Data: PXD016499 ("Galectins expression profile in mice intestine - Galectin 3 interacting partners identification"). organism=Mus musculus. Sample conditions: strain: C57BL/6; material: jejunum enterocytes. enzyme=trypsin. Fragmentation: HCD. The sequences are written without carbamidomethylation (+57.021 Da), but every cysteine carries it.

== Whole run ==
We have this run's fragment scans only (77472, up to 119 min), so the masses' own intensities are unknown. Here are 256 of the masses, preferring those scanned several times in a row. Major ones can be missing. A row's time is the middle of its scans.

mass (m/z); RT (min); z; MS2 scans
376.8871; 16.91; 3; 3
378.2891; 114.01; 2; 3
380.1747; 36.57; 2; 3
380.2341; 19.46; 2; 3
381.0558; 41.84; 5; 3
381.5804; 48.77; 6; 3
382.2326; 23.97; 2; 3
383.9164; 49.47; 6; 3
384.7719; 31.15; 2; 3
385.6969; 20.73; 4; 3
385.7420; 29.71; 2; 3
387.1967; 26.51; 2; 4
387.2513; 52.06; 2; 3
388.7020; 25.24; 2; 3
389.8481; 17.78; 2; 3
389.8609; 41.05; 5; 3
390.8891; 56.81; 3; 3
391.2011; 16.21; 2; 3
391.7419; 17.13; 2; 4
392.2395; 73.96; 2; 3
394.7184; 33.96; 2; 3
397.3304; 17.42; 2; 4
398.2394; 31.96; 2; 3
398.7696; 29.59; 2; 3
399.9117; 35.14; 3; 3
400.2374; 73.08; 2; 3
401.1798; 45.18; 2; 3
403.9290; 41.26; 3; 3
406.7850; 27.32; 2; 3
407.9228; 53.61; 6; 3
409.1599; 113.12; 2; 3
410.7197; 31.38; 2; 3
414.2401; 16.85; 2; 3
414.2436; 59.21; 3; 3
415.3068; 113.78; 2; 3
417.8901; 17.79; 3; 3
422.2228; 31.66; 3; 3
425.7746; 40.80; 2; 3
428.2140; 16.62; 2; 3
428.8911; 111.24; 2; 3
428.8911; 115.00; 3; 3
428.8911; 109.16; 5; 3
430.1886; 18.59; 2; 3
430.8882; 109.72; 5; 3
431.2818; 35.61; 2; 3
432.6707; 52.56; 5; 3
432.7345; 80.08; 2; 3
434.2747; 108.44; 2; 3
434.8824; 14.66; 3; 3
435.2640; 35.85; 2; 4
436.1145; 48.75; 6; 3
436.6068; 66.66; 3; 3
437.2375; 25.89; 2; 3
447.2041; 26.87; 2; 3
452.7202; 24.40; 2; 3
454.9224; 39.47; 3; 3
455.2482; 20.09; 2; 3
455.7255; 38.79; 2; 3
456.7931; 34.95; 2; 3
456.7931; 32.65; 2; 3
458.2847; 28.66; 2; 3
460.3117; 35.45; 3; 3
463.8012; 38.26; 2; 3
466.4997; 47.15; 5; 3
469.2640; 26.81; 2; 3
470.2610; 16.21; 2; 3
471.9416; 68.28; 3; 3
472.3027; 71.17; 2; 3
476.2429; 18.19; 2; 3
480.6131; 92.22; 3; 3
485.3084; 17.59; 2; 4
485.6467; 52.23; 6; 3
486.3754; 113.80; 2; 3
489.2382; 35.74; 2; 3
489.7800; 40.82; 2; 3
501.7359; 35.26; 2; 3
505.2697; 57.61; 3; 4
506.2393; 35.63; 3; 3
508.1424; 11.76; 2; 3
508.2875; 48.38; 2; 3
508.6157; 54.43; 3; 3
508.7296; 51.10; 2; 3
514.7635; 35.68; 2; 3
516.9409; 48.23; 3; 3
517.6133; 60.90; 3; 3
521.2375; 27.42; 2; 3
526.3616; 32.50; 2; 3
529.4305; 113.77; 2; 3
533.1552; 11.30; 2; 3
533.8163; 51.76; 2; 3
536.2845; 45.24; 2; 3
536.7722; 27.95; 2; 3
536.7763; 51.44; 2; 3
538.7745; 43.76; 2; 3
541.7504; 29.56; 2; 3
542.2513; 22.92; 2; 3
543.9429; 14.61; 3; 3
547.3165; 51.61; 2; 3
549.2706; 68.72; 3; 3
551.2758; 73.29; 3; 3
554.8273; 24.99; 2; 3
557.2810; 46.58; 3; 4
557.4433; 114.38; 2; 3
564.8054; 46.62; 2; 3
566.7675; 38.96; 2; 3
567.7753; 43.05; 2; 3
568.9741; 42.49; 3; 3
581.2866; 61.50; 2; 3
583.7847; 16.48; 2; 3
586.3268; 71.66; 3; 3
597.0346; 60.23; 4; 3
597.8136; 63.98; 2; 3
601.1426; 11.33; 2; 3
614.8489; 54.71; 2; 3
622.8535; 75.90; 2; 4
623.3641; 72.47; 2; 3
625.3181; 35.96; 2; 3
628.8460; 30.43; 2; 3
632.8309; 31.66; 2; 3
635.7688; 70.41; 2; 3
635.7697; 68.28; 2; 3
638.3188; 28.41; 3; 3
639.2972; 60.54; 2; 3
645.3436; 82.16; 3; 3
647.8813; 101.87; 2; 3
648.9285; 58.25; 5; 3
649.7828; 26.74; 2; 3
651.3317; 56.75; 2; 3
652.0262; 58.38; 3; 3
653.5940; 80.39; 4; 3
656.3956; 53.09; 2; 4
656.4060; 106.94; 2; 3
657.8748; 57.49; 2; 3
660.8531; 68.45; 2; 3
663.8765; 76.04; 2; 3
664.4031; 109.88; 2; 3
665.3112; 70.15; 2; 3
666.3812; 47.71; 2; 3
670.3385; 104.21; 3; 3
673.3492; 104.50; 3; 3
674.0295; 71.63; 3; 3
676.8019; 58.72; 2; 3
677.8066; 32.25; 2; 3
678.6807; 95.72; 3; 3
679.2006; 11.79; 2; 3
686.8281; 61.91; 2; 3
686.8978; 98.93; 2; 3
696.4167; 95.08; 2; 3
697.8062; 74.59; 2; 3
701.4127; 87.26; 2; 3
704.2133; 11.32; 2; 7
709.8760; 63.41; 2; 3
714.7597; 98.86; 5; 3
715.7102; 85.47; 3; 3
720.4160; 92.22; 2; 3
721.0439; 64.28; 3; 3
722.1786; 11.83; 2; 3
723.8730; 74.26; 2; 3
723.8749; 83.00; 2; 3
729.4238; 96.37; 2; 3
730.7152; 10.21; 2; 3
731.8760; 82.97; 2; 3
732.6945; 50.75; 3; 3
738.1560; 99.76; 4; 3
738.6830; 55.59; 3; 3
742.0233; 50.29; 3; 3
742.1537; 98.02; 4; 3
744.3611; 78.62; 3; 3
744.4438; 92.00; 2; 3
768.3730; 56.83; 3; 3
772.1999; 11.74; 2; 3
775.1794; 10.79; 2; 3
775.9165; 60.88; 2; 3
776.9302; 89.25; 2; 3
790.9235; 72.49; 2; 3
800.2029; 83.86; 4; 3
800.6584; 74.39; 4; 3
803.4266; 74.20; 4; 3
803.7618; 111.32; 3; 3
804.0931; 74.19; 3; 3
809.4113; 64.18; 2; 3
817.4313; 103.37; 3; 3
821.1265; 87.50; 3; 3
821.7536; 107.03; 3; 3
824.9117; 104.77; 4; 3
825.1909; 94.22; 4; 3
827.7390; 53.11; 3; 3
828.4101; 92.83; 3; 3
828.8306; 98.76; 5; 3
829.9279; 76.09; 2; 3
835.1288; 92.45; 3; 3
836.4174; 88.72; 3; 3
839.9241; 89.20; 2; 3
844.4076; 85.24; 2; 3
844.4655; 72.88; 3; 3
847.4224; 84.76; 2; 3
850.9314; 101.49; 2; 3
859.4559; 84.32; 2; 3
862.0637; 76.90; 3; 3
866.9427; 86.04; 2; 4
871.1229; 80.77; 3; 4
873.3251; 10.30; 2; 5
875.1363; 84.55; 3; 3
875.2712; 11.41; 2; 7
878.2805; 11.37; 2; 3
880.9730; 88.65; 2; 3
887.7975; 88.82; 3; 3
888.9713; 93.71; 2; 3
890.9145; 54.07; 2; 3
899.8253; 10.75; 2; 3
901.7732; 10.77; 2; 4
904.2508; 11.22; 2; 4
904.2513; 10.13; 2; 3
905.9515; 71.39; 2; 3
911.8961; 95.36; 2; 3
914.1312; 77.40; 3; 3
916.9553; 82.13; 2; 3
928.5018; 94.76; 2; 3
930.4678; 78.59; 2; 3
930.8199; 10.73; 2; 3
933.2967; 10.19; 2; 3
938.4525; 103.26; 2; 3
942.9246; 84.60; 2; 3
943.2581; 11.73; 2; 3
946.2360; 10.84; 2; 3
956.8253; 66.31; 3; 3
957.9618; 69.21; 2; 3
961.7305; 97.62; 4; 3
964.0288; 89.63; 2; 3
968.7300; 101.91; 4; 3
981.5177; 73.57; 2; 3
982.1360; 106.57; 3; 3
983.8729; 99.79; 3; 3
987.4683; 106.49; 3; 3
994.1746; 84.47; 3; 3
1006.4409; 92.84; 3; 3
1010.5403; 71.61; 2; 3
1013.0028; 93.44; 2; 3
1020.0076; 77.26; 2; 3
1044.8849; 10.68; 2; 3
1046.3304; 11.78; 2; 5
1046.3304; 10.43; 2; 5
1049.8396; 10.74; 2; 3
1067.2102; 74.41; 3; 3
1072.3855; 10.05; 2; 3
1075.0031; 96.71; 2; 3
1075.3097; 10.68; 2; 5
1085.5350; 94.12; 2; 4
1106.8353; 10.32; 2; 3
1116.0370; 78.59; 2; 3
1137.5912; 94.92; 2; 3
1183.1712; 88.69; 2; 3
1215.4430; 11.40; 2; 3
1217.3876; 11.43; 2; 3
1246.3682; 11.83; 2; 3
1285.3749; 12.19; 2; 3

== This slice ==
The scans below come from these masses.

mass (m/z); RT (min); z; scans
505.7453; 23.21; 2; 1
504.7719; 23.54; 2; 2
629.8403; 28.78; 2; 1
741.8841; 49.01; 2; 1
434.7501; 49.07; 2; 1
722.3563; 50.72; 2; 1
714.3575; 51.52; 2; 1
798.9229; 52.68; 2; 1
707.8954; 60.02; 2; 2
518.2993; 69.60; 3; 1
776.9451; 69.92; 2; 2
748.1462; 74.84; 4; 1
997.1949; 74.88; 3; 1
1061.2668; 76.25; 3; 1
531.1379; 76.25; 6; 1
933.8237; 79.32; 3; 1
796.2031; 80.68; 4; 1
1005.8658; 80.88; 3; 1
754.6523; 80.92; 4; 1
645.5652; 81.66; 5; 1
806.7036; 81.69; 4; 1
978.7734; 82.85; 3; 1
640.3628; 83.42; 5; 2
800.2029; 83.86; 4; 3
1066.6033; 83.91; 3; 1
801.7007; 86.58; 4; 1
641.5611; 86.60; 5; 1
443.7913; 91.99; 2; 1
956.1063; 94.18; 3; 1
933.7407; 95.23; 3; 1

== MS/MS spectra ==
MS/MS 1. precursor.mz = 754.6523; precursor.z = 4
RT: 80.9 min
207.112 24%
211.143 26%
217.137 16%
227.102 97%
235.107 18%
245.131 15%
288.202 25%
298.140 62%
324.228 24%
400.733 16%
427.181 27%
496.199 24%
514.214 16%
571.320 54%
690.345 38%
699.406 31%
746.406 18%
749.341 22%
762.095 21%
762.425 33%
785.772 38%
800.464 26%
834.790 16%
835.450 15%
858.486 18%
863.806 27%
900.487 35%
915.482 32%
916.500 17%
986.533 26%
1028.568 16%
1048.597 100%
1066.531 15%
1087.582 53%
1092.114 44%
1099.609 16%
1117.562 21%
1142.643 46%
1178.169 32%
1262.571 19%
Match: [Delta:H(2)C(2)]-EAAESFATSPLSYRPVAIALDTKGPEIR
Confidence: fairly confident
Assignments: {"207.112": "int(SF-CO)", "211.143": "int(PL)", "227.102": "b2", "235.107": "int(SF)", "288.202": "y2", "298.140": "b3", "400.733": "y7++", "427.181": "b4", "496.199": "b5-H2O", "514.214": "b5", "571.320": "y5", "699.406": "y6", "762.095": "y21+++", "762.425": "y21+++ 13C", "785.772": "y22+++", "800.464": "y7", "834.790": "y23+++", "863.806": "y24+++", "915.482": "y8", "1028.568": "y9", "1048.597": "y19++", "1092.114": "y20++", "1099.609": "y10", "1142.643": "y21++", "1178.169": "y22++"}

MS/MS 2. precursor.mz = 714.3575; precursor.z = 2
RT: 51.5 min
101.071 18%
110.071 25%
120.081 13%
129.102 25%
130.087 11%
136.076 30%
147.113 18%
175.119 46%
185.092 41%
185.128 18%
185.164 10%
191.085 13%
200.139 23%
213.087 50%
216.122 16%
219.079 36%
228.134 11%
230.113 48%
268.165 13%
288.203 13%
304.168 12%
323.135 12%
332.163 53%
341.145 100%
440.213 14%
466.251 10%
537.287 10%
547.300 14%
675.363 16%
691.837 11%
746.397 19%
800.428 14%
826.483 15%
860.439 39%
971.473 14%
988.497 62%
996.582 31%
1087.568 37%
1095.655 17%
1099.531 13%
Match: [Delta:H(2)C(2)]-DAQVQNAQCVLR
Confidence: fairly confident
Assignments: {"101.071": "imm(Q)", "175.119": "y1", "185.092": "a2", "200.139": "int(QV-CO)", "213.087": "b2", "228.134": "int(QV)", "288.203": "y2", "323.135": "b3-H2O", "341.145": "b3", "440.213": "b4", "547.300": "y4", "675.363": "y5", "746.397": "y6", "860.439": "y7", "971.473": "y8-NH3", "988.497": "y8", "1087.568": "y9"}

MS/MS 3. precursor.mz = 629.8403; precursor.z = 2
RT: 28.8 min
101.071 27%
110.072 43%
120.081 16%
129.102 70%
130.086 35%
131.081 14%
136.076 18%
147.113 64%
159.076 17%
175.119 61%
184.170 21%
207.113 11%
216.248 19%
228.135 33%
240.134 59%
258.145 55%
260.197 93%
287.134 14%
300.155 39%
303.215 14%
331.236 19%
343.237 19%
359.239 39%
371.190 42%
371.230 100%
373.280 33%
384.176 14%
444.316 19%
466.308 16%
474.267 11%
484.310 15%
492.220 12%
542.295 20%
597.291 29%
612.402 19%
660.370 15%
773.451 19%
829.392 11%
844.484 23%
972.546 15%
Match: SAQQALELDRK
Confidence: confident
Assignments: {"101.071": "imm(Q)", "129.102": "y1-H2O", "130.086": "y1-NH3", "131.081": "a2", "147.113": "y1", "159.076": "b2", "287.134": "b3", "303.215": "y2", "542.295": "y9-NH3++", "660.370": "y5", "773.451": "y6", "844.484": "y7", "972.546": "y8"}

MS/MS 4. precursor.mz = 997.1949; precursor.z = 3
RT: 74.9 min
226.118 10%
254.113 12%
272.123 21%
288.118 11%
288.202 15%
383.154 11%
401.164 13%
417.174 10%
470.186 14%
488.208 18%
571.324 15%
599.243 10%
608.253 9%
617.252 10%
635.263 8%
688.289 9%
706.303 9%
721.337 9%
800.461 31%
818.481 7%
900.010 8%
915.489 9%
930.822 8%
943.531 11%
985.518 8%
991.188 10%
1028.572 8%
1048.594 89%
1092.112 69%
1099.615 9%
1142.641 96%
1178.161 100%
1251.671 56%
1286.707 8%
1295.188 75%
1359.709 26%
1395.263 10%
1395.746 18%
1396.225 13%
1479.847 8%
Relative to scan 1, this peptide measures about 26.02 Da lighter. Shared peaks include scan 1's y7, y8, y9, y10, y19++, y20++, y21++ and y22++. Moved by the same mass: that scan's b3 to 272.123, b4 to 401.164, b5 to 488.208.
Match: EAAESFATSPLSYRPVAIALDTKGPEIR
Confidence: confident
Assignments: {"254.113": "b3-H2O", "272.123": "b3", "288.118": "int(AES)", "288.202": "y2", "383.154": "b4-H2O", "401.164": "b4", "470.186": "b5-H2O", "488.208": "b5", "571.324": "y5", "617.252": "b6-H2O", "635.263": "b6", "688.289": "b7-H2O", "706.303": "b7", "800.461": "y7", "818.481": "y15++", "900.010": "y16++", "915.489": "y8", "943.531": "y17++", "991.188": "precursor-H2O+++", "1028.572": "y9", "1048.594": "y19++", "1092.112": "y20++", "1099.615": "y10", "1142.641": "y21++", "1178.161": "y22++", "1251.671": "y23++", "1286.707": "y24-NH3++", "1295.188": "y24++", "1359.709": "y25++", "1395.263": "y26++", "1479.847": "y14"}

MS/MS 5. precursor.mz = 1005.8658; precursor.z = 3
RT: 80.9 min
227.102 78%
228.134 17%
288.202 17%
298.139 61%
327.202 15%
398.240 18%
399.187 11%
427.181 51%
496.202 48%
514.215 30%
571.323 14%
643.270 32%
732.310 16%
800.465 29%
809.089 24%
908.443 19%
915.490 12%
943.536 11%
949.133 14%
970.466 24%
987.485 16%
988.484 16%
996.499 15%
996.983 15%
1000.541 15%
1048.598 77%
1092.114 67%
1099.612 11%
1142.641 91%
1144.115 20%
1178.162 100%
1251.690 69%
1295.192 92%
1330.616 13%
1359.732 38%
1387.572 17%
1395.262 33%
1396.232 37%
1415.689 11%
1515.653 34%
The same neutral mass as scan 1, at another charge and at about the same time. Shared peaks include scan 1's y5, y7, y8, y10, y19++, y20++, y21++ and y22++.
Match: [Delta:H(2)C(2)]-EAAESFATSPLSYRPVAIALDTKGPEIR
Confidence: fairly confident
Assignments: {"227.102": "b2", "288.202": "y2", "298.139": "b3", "399.187": "a4", "427.181": "b4", "496.202": "b5-H2O", "514.215": "b5", "571.323": "y5", "643.270": "b6-H2O", "732.310": "b7", "800.465": "y7", "915.490": "y8", "943.536": "y17++", "1048.598": "y19++", "1092.114": "y20++", "1099.612": "y10", "1142.641": "y21++", "1178.162": "y22++", "1251.690": "y23++", "1295.192": "y24++", "1359.732": "y25++", "1395.262": "y26++"}

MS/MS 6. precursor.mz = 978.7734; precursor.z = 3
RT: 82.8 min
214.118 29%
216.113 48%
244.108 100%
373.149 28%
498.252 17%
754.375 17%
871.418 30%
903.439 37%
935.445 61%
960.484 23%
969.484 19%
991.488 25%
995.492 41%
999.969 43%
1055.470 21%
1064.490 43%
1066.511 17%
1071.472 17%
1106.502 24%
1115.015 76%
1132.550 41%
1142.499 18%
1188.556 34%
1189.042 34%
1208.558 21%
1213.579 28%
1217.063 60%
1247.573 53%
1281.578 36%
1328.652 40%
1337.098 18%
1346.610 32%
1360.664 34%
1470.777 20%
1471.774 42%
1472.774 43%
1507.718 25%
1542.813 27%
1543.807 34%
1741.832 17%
Match: GWEEGFTEEGASFFIDHNQQTTTFR
Confidence: confident
Assignments: {"216.113": "a2", "244.108": "b2", "373.149": "b3", "498.252": "y8++", "754.375": "y12++", "871.418": "y14++", "935.445": "y16++", "995.492": "y8", "999.969": "y17++", "1055.470": "y18-H2O++", "1064.490": "y18++", "1106.502": "y19-NH3++", "1115.015": "y19++", "1132.550": "y9", "1188.556": "y20++", "1208.558": "y21-NH3++", "1217.063": "y21++", "1247.573": "y10", "1281.578": "y22++", "1337.098": "y23-H2O++", "1360.664": "y11", "1507.718": "y12", "1741.832": "y14"}

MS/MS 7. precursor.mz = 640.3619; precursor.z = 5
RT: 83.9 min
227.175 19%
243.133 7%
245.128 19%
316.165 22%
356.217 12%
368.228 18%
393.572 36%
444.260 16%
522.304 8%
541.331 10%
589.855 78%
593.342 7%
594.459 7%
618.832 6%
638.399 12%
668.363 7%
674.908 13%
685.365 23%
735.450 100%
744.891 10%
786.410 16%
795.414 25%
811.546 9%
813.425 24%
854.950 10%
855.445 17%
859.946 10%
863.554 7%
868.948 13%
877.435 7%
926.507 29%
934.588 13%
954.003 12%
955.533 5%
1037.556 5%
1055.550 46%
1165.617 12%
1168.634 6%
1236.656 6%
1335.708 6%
Match: GSLVHVKDTDIAVH[Oxidation]TFLGIPFAKPPVGPLR
Confidence: fairly confident
Assignments: {"245.128": "int(PF)", "316.165": "int(PFA)", "368.228": "y7++", "393.572": "y11+++", "444.260": "int(PFAK)", "541.331": "y10++", "589.855": "y11++", "593.342": "b6", "618.832": "b12++", "638.399": "y6", "668.363": "b13++", "674.908": "y13++", "735.450": "y7", "744.891": "b14++", "786.410": "b15-H2O++", "795.414": "b15++", "859.946": "b16-H2O++", "863.554": "y8", "868.948": "b16++", "934.588": "y9", "954.003": "b18++", "1165.617": "b11", "1236.656": "b12"}

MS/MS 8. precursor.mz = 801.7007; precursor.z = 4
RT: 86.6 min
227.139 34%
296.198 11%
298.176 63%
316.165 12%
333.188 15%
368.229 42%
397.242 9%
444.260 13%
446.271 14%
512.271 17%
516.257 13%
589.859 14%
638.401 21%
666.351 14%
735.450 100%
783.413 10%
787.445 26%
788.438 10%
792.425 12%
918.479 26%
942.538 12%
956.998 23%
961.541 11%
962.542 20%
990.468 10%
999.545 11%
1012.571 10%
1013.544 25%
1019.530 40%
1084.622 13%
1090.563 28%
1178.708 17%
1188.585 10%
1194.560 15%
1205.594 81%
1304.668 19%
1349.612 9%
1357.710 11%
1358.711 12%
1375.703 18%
Match: unidentified

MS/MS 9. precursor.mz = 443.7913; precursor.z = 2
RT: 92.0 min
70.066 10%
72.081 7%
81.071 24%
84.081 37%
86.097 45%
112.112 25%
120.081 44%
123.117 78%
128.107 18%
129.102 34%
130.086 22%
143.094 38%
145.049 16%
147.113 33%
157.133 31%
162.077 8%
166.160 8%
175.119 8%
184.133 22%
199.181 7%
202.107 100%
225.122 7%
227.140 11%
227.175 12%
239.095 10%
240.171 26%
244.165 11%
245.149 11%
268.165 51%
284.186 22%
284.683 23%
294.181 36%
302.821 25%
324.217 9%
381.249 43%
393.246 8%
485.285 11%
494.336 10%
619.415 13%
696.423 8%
Match: [Delta:H(2)C(2)]-IQLLVFK
Confidence: fairly confident
Assignments: {"72.081": "imm(V)", "84.081": "imm(K-NH3)", "86.097": "imm(L/I)", "112.112": "a1", "120.081": "imm(F)", "129.102": "y1-H2O", "130.086": "y1-NH3", "147.113": "y1", "240.171": "a2", "268.165": "b2", "294.181": "y2", "381.249": "b3", "393.246": "y3", "494.336": "b4", "619.415": "y5"}

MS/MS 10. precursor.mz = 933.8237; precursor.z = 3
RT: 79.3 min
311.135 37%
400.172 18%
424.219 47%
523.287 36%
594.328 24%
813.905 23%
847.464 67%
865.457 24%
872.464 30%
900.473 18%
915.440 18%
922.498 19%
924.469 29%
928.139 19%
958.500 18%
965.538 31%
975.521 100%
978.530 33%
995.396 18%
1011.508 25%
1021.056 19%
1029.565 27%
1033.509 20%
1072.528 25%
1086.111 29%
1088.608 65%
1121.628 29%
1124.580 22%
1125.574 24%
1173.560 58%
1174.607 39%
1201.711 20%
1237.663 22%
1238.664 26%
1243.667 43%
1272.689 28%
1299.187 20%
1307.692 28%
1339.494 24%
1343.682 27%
Match: GQQDEALQSLKEAEALIQSEQLSKR
Confidence: fairly confident
Assignments: {"847.464": "y7", "928.139": "precursor-NH3+++", "958.500": "y8-NH3", "965.538": "y17++", "975.521": "y8", "1011.508": "b19-H2O++", "1021.056": "y18-NH3++", "1029.565": "y18++", "1086.111": "y19++", "1088.608": "y9", "1121.628": "y20++", "1243.667": "y22++", "1299.187": "y23-NH3++", "1307.692": "y23++"}

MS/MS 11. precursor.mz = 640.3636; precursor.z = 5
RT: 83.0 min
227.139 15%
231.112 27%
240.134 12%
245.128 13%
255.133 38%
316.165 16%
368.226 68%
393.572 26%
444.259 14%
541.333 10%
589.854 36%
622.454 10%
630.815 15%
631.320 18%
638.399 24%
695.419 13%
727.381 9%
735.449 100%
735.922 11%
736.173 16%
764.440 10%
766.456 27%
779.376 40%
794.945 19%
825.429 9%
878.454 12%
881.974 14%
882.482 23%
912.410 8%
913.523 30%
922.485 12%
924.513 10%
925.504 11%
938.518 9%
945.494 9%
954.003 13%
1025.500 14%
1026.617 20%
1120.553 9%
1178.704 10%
Match: GSLVHVKDTDIAVH[Oxidation]TFLGIPFAKPPVGPLR
Confidence: doubtful
Other candidates: GSLVH[Oxidation]VKDTDIAVHTFLGIPFAKPPVGPLR (doubtful)
Assignments, taking the likeliest candidate: {"240.134": "b3-H2O", "245.128": "int(PF)", "316.165": "int(PFA)", "368.226": "y7++", "393.572": "y11+++", "444.259": "int(PFAK)", "541.333": "y10++", "589.854": "y11++", "638.399": "y6", "735.449": "y7", "925.504": "b17++", "938.518": "b27+++", "945.494": "b18-NH3++", "954.003": "b18++", "1178.704": "y11"}

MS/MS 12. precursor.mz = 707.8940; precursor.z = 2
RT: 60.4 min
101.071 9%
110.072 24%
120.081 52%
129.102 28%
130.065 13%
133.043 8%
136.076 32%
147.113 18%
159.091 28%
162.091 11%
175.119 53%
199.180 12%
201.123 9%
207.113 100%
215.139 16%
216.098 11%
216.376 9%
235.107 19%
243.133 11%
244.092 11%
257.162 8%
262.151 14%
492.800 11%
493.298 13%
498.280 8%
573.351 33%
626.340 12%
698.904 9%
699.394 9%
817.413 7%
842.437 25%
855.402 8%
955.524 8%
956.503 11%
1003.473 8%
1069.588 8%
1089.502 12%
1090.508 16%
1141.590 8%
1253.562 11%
Match: GGTLLREDLWVR
Confidence: confident
Assignments: {"159.091": "imm(W)", "175.119": "y1", "216.098": "b3", "257.162": "y2-NH3", "573.351": "y4", "817.413": "y6", "842.437": "b8", "955.524": "b9", "956.503": "y7-NH3", "1069.588": "y8-NH3", "1141.590": "b10"}

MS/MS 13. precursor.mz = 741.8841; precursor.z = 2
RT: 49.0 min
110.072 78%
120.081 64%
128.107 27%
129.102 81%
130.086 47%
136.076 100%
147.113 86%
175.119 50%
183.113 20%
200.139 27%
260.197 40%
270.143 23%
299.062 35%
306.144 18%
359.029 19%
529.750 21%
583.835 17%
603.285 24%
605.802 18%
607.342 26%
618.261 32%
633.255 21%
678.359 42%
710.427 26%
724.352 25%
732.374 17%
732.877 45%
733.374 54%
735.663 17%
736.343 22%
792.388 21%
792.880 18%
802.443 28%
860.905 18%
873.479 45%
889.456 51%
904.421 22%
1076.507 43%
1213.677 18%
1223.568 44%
Match: QVTGRFEEEFIK
Confidence: fairly confident
Assignments: {"120.081": "imm(F)", "129.102": "y1-H2O", "130.086": "y1-NH3", "147.113": "y1", "200.139": "a2", "260.197": "y2", "529.750": "b9-H2O++", "603.285": "b10-H2O++", "732.877": "precursor-H2O++", "733.374": "precursor-NH3++", "1076.507": "b9", "1223.568": "b10"}

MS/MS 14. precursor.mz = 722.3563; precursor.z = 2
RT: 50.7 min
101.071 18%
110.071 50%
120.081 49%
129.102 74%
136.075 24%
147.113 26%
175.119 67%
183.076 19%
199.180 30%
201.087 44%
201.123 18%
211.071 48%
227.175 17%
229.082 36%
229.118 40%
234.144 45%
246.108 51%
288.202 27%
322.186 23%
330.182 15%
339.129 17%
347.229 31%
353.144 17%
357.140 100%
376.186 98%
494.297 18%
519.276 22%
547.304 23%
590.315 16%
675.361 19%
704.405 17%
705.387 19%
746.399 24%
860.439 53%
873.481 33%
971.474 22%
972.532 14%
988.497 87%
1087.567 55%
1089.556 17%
Against scan 2, this peptide measures about 16.00 Da heavier. The peaks in common include that scan's y1, y2, y4, y5, y6, y7, y8 and y9. Moved by the same mass: that scan's b2 to 229.082, b3 to 357.140.
Match: [Acetyl]-DAQVQNAQCVLR
Confidence: leaning
Assignments: {"101.071": "imm(Q)", "175.119": "y1", "201.087": "a2", "211.071": "b2-H2O", "229.082": "b2", "288.202": "y2", "339.129": "b3-H2O", "357.140": "b3", "547.304": "y4", "675.361": "y5", "746.399": "y6", "860.439": "y7", "971.474": "y8-NH3", "988.497": "y8", "1087.567": "y9"}

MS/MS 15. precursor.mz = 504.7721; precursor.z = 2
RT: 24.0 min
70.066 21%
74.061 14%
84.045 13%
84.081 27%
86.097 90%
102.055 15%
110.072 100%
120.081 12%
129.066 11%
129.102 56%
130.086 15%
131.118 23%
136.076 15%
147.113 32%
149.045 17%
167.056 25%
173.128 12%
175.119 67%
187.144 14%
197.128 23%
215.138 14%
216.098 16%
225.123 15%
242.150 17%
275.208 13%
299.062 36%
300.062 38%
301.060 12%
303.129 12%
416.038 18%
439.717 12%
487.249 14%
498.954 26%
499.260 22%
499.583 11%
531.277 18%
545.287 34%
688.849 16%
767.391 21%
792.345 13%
Match: IQTDFEKK
Confidence: fairly confident
Assignments: {"74.061": "imm(T)", "84.045": "imm(E-H2O)", "84.081": "imm(K-NH3)", "86.097": "imm(L/I)", "102.055": "imm(E)", "120.081": "imm(F)", "129.102": "y1-H2O", "130.086": "y1-NH3", "147.113": "y1", "225.123": "b2-NH3", "242.150": "b2", "275.208": "y2", "439.717": "y7-NH3++", "767.391": "y6"}

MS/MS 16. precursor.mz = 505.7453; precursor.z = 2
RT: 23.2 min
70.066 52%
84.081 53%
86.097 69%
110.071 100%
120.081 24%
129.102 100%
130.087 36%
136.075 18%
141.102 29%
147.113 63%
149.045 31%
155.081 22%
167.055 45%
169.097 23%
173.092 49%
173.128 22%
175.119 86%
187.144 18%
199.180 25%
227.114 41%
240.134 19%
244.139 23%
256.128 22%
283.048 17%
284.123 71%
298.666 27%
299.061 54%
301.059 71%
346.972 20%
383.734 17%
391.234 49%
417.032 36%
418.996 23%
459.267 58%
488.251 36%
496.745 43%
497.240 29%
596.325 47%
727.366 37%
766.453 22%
Match: [Delta:H(2)C(2)]-EQMHGVQR
Confidence: leaning
Assignments: {"110.071": "imm(H)", "175.119": "y1", "256.128": "a2", "284.123": "b2", "298.666": "y5++", "459.267": "y4", "596.325": "y5", "727.366": "y6"}

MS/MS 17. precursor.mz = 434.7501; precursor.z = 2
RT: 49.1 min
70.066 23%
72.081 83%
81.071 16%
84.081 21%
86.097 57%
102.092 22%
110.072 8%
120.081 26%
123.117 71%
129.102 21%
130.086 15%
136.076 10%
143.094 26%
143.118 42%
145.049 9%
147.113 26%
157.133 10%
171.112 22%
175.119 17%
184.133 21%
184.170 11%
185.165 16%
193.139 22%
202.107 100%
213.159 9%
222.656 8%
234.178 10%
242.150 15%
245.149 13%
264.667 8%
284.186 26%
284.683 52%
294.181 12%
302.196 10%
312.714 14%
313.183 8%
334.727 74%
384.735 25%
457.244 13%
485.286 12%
Match: VALQYFK
Confidence: fairly confident
Assignments: {"72.081": "imm(V)", "84.081": "imm(K-NH3)", "86.097": "imm(L/I)", "120.081": "imm(F)", "129.102": "y1-H2O", "130.086": "y1-NH3", "136.076": "imm(Y)", "143.118": "a2", "147.113": "y1", "171.112": "b2", "294.181": "y2", "457.244": "y3"}

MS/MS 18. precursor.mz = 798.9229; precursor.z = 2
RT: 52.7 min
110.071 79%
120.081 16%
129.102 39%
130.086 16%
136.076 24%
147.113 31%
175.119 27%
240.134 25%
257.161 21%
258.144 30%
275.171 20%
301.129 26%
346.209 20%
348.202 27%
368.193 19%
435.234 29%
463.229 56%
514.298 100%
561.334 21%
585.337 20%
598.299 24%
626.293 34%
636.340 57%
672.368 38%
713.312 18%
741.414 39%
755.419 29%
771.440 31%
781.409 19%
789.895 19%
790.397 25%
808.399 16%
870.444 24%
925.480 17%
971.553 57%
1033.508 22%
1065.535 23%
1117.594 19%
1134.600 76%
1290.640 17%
Match: DPLHYSIVSAPAAQK
Confidence: confident
Assignments: {"110.071": "imm(H)", "129.102": "y1-H2O", "130.086": "y1-NH3", "136.076": "imm(Y)", "147.113": "y1", "240.134": "int(APA)", "257.161": "y2-H2O", "258.144": "y2-NH3", "275.171": "y2", "301.129": "int(HY)", "346.209": "y3", "348.202": "int(PLH)", "368.193": "int(PAAQ)", "435.234": "a4", "463.229": "b4", "514.298": "y5", "585.337": "y6", "598.299": "a5", "626.293": "b5", "636.340": "y12++", "672.368": "y7", "741.414": "y14++", "771.440": "y8", "808.399": "b7-H2O", "925.480": "b8", "971.553": "y10", "1065.535": "b10-H2O", "1117.594": "y11-NH3"}

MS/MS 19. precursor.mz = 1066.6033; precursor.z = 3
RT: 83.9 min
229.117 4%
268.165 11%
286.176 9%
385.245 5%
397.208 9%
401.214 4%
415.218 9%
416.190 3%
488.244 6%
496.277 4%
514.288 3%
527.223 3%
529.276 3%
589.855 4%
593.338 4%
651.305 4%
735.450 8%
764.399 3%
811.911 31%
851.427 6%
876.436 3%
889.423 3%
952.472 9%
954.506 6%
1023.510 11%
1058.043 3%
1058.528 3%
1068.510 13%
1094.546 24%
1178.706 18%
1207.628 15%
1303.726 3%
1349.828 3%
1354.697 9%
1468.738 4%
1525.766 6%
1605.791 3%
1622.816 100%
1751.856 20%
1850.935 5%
Match: GSLVHVKDTDIAVH[Oxidation]TFLGIPFAKPPVGPLR
Confidence: doubtful
Other candidates: GKFVHLTDIKAGAHNFLGIPFAKPPVGPLR (doubtful)
Assignments, taking the likeliest candidate: {"589.855": "y11++", "593.338": "b6", "735.450": "y7", "1178.706": "y11"}

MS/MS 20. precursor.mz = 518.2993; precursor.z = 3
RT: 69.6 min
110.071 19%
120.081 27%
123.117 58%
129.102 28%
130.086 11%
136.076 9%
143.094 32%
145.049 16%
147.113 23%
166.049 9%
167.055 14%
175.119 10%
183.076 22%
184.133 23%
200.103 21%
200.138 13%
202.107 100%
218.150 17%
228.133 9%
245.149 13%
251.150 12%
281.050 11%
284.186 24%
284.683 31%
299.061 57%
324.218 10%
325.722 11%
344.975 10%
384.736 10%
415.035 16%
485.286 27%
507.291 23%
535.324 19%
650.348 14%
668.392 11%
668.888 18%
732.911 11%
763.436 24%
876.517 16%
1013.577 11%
Match: AQQVIHIIDFGLAK
Confidence: confident
Assignments: {"110.071": "imm(H)", "120.081": "imm(F)", "129.102": "y1-H2O", "130.086": "y1-NH3", "147.113": "y1", "183.076": "b2-NH3", "200.103": "b2", "200.138": "y2-H2O", "218.150": "y2", "507.291": "y9++", "535.324": "y5", "650.348": "y6", "668.392": "y12-H2O++", "668.888": "y12-NH3++", "732.911": "y13-NH3++", "763.436": "y7", "876.517": "y8", "1013.577": "y9"}

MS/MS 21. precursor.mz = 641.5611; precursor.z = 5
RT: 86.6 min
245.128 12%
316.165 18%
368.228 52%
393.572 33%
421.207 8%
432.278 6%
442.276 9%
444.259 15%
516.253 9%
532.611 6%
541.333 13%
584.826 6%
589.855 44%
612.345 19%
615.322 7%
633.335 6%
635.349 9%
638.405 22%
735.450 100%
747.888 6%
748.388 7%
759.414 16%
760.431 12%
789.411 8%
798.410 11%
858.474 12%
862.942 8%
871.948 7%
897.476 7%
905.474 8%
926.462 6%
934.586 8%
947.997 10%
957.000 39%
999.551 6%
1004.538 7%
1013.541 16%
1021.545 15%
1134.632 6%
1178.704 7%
Match: no confident match

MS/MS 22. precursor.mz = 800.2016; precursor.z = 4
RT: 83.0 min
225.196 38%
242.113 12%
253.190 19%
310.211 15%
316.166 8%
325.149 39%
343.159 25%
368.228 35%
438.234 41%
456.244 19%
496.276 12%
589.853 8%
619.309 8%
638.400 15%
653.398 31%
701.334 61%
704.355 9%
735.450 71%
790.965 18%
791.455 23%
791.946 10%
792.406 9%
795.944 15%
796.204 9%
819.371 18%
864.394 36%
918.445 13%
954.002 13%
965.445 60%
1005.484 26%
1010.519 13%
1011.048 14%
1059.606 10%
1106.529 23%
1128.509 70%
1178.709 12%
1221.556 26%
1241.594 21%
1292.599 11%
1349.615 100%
Match: GSLVHVKDTDIAVH[Oxidation]TFLGIPFAKPPVGPLR
Confidence: doubtful
Other candidates: GSLVH[Oxidation]VKDTDIAVHTFLGIPFAKPPVGPLR (doubtful)
Assignments, taking the likeliest candidate: {"368.228": "y7++", "589.853": "y11++", "638.400": "y6", "735.450": "y7", "795.944": "precursor-NH3++++", "954.002": "b18++", "1178.709": "y11"}

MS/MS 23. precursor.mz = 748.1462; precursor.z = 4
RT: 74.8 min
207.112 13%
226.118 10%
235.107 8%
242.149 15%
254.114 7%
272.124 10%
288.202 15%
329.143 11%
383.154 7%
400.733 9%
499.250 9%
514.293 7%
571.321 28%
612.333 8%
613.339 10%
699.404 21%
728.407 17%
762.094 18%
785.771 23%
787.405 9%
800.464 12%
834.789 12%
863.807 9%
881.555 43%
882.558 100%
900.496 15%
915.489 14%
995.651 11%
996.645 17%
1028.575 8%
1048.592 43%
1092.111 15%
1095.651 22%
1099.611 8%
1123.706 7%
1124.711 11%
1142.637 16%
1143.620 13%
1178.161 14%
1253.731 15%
The same neutral mass as scan 4, in a different charge state and at about the same time. Recurring here: that scan's y7, y8, y9, y10, y19++, y20++, y21++ and y22++.
Match: EAAESFATSPLSYRPVAIALDTKGPEIR
Confidence: confident
Assignments: {"207.112": "int(SF-CO)", "235.107": "int(SF)", "254.114": "b3-H2O", "272.124": "b3", "288.202": "y2", "383.154": "b4-H2O", "400.733": "y7++", "514.293": "y4", "571.321": "y5", "699.404": "y6", "728.407": "y20+++", "762.094": "y21+++", "785.771": "y22+++", "800.464": "y7", "834.789": "y23+++", "863.807": "y24+++", "915.489": "y8", "1028.575": "y9", "1048.592": "y19++", "1092.111": "y20++", "1099.611": "y10", "1142.637": "y21++", "1178.161": "y22++"}
Further peaks fit a co-eluting peptide: AVAEQIPLLVQGVR, 2+, precursor 746.95. Ions: b3 242.149, b5 499.250, b6 612.333, y8 881.555

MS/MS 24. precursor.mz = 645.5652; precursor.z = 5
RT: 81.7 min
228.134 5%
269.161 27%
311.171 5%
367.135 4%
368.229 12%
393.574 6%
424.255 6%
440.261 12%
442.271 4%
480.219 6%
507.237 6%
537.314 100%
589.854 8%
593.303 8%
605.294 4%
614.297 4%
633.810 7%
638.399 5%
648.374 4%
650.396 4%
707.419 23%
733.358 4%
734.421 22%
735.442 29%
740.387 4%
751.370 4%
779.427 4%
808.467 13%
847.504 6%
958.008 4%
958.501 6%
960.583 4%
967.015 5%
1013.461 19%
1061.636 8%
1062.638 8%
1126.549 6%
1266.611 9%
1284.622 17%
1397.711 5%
Match: not identified

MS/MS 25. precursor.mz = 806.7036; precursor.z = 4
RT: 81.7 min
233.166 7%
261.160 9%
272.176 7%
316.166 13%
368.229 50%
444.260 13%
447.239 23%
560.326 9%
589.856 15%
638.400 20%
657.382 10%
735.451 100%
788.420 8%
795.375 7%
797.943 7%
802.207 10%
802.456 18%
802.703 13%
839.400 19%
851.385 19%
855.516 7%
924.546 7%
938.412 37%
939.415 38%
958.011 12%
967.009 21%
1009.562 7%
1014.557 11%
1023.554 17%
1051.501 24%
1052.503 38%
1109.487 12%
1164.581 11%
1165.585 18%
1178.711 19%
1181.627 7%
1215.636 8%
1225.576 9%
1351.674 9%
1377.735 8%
Match: no reliable match

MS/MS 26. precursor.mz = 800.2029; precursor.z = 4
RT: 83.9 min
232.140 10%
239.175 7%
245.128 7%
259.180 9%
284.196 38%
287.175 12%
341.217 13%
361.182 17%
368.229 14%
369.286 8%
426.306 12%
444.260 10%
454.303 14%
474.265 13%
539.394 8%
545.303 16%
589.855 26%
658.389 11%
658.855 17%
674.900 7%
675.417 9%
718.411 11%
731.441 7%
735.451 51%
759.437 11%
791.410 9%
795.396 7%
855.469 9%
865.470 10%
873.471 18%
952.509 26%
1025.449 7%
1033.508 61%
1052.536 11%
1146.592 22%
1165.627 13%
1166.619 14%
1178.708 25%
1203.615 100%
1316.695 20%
Match: GSLVHVKDTDIAVH[Oxidation]TFLGIPFAKPPVGPLR
Confidence: doubtful
Assignments: {"284.196": "int(IAV)", "368.229": "y7++", "444.260": "int(PFAK)", "589.855": "y11++", "674.900": "y13++", "731.441": "y14++", "735.451": "y7", "1052.536": "b10", "1165.627": "b11", "1178.708": "y11"}

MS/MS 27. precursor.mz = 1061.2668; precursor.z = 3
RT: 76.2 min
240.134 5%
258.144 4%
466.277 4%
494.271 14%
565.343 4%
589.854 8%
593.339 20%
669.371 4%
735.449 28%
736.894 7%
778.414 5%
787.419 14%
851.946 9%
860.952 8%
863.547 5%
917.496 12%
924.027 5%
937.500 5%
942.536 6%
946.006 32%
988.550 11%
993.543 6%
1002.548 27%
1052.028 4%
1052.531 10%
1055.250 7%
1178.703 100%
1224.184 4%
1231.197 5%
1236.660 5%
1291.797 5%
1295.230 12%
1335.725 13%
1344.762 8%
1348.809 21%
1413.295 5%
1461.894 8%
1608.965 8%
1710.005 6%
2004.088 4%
Compared with scan 7, the neutral mass is about 15.99 Da lighter. Shared peaks include scan 7's b6, b12, y7, y8 and y11++. Shifted by that mass, divided by the ion's charge: that scan's b14++ to 736.894, b15++ to 787.419, b16++ to 860.952, b18++ to 946.006.
Match: GSLVHVKDTDIAVHTFLGIPFAKPPVGPLR
Confidence: confident
Assignments: {"240.134": "b3-H2O", "258.144": "b3", "466.277": "a5", "494.271": "b5", "565.343": "a6", "589.854": "y11++", "593.339": "b6", "735.449": "y7", "736.894": "b14++", "778.414": "b15-H2O++", "787.419": "b15++", "851.946": "b16-H2O++", "860.952": "b16++", "863.547": "y8", "917.496": "b17++", "924.027": "y17++", "937.500": "b9", "946.006": "b18++", "993.543": "b19-H2O++", "1002.548": "b19++", "1052.531": "b10", "1178.703": "y11", "1224.184": "b23++", "1236.660": "b12", "1291.797": "y12", "1295.230": "y24++", "1335.725": "b13", "1344.762": "y25++", "1348.809": "y13", "1413.295": "y26++", "1461.894": "y14", "1608.965": "y15", "1710.005": "y16", "2004.088": "b19"}

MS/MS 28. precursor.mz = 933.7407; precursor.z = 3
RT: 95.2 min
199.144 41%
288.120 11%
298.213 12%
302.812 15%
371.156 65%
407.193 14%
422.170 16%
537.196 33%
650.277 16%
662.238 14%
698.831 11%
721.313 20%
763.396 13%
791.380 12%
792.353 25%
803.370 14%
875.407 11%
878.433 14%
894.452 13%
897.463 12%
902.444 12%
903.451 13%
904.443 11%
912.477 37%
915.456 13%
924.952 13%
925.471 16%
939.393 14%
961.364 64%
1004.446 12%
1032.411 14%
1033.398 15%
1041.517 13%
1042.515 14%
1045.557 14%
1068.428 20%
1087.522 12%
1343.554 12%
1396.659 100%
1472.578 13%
Match: ATDFFGGIFMNNTTDVEM[Oxidation]AAIDCDK
Confidence: fairly confident
Assignments: {"288.120": "b3", "422.170": "y3", "537.196": "y4", "650.277": "y5", "721.313": "y6", "791.380": "b8-H2O", "792.353": "y7", "939.393": "y8", "1068.428": "y9"}

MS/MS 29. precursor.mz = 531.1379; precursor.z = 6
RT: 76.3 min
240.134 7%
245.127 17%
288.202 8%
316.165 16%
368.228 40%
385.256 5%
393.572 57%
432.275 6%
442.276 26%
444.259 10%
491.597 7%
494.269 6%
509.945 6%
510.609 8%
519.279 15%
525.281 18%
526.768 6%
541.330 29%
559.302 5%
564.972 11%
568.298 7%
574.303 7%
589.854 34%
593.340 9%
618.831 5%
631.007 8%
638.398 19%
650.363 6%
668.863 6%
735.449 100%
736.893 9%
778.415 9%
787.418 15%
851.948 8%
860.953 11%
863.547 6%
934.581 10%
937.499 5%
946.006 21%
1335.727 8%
Same neutral mass as scan 27, in a different charge state and at about the same time. Shared peaks include scan 27's b13, b14++, b15++, b16++, b18++, y7, y8 and y11++.
Match: GSLVHVKDTDIAVHTFLGIPFAKPPVGPLR
Confidence: confident
Assignments: {"240.134": "b3-H2O", "245.127": "int(PF)", "288.202": "y2", "316.165": "int(PFA)", "368.228": "y7++", "385.256": "y3", "393.572": "y11+++", "432.275": "y8++", "442.276": "y4", "444.259": "int(PFAK)", "491.597": "b14+++", "494.269": "b5", "525.281": "b15+++", "526.768": "b10++", "541.330": "y10++", "574.303": "b16+++", "589.854": "y11++", "593.340": "b6", "618.831": "b12++", "631.007": "b18+++", "638.398": "y6", "735.449": "y7", "736.893": "b14++", "778.415": "b15-H2O++", "787.418": "b15++", "851.948": "b16-H2O++", "860.953": "b16++", "863.547": "y8", "934.581": "y9", "937.499": "b9", "946.006": "b18++", "1335.727": "b13"}

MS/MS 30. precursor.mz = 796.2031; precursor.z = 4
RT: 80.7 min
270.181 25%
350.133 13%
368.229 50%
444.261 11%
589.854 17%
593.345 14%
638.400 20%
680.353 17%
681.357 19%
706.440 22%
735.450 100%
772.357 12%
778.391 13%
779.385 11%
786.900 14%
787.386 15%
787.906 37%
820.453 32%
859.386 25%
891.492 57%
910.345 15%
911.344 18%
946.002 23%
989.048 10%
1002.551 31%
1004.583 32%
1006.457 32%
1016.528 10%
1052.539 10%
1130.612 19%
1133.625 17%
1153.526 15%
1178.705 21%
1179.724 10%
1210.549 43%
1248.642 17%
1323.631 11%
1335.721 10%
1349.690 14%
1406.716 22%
The same neutral mass as scan 29, in a different charge state, but 4 min later. Shared peaks include that scan's b6, b13, b18++, y6, y7, y7++ and y11++.
Match: GSLVHVKDTDIAVHTFLGIPFAKPPVGPLR
Confidence: tentative
Assignments: {"368.229": "y7++", "444.261": "int(PFAK)", "589.854": "y11++", "593.345": "b6", "638.400": "y6", "735.450": "y7", "946.002": "b18++", "1002.551": "b19++", "1052.539": "b10", "1178.705": "y11", "1335.721": "b13"}
Further peaks fit a co-eluting peptide: WGTDELAFNEVLAK, 2+, precursor 796.90. Ions: y7 820.453, y8 891.492, y9 1004.583, y10 1133.625, y11 1248.642, y12 1349.690, y13 1406.716

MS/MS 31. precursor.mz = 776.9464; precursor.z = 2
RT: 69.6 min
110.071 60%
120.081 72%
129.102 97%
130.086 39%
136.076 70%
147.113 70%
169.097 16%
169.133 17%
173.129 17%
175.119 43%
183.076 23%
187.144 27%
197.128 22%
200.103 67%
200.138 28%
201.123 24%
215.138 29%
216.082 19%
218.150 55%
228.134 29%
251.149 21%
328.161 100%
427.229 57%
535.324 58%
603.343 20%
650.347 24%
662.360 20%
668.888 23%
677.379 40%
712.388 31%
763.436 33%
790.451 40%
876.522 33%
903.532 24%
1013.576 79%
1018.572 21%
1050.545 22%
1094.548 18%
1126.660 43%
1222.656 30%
Same neutral mass as scan 20, at another charge and at about the same time. The peaks in common include that scan's b2, y1, y2, y5, y6, y7, y8 and y9.
Match: AQQVIHIIDFGLAK
Confidence: confident
Assignments: {"110.071": "imm(H)", "120.081": "imm(F)", "129.102": "y1-H2O", "130.086": "y1-NH3", "147.113": "y1", "183.076": "b2-NH3", "200.103": "b2", "200.138": "y2-H2O", "201.123": "y2-NH3", "218.150": "y2", "228.134": "int(QV)", "251.149": "int(IH)", "328.161": "b3", "427.229": "b4", "535.324": "y5", "650.347": "y6", "668.888": "y12-NH3++", "677.379": "b6", "763.436": "y7", "790.451": "b7", "876.522": "y8", "903.532": "b8", "1013.576": "y9", "1018.572": "b9", "1126.660": "y10", "1222.656": "b11"}

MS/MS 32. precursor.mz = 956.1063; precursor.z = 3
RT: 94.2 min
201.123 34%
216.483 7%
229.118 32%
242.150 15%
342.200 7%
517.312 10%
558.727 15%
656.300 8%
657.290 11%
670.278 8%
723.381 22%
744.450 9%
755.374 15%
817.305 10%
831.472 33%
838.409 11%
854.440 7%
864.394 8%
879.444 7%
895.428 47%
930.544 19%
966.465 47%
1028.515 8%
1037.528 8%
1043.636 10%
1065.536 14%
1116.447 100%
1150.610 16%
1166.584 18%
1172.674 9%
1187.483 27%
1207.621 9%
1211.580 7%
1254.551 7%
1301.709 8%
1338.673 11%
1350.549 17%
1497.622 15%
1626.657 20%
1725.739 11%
Match: EVIQSDGLWLVEFYAPW[Oxidation]CGHCQR
Confidence: leaning
Other candidates: EVIQSDGLWLVEFYAP[Oxidation]WCGHCQR (doubtful)
Assignments, taking the likeliest candidate: {"201.123": "a2", "229.118": "b2", "242.150": "int(IQ)", "342.200": "b3", "558.727": "y8++", "657.290": "y5", "1028.515": "b9", "1116.447": "y8", "1187.483": "y9", "1254.551": "y20-NH3++", "1350.549": "y10", "1497.622": "y11", "1626.657": "y12", "1725.739": "y13"}

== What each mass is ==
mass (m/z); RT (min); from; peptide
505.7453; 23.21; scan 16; [Delta:H(2)C(2)]-EQMHGVQR (uncertain)
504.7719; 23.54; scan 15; IQTDFEKK
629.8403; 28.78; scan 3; SAQQALELDRK
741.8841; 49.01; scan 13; QVTGRFEEEFIK
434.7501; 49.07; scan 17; VALQYFK
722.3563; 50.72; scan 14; [Acetyl]-DAQVQNAQCVLR (uncertain)
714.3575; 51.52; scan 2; [Delta:H(2)C(2)]-DAQVQNAQCVLR
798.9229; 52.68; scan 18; DPLHYSIVSAPAAQK
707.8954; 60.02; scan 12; GGTLLREDLWVR
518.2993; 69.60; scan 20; AQQVIHIIDFGLAK
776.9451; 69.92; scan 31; AQQVIHIIDFGLAK
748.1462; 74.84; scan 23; EAAESFATSPLSYRPVAIALDTKGPEIR
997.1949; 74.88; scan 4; EAAESFATSPLSYRPVAIALDTKGPEIR
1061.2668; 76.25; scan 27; GSLVHVKDTDIAVHTFLGIPFAKPPVGPLR
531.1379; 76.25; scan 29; GSLVHVKDTDIAVHTFLGIPFAKPPVGPLR
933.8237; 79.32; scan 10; GQQDEALQSLKEAEALIQSEQLSKR
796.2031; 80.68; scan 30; GSLVHVKDTDIAVHTFLGIPFAKPPVGPLR (uncertain)
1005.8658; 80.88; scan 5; [Delta:H(2)C(2)]-EAAESFATSPLSYRPVAIALDTKGPEIR
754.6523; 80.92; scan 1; [Delta:H(2)C(2)]-EAAESFATSPLSYRPVAIALDTKGPEIR
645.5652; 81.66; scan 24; unassigned
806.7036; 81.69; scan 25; unassigned
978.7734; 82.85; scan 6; GWEEGFTEEGASFFIDHNQQTTTFR
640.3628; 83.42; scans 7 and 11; GSLVHVKDTDIAVH[Oxidation]TFLGIPFAKPPVGPLR
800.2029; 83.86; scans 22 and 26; GSLVHVKDTDIAVH[Oxidation]TFLGIPFAKPPVGPLR (only a guess)
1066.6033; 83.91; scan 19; GSLVHVKDTDIAVH[Oxidation]TFLGIPFAKPPVGPLR (only a guess)
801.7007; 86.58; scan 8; unassigned
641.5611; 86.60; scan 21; unassigned
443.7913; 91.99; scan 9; [Delta:H(2)C(2)]-IQLLVFK
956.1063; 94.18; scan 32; EVIQSDGLWLVEFYAPW[Oxidation]CGHCQR (uncertain)
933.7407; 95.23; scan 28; ATDFFGGIFMNNTTDVEM[Oxidation]AAIDCDK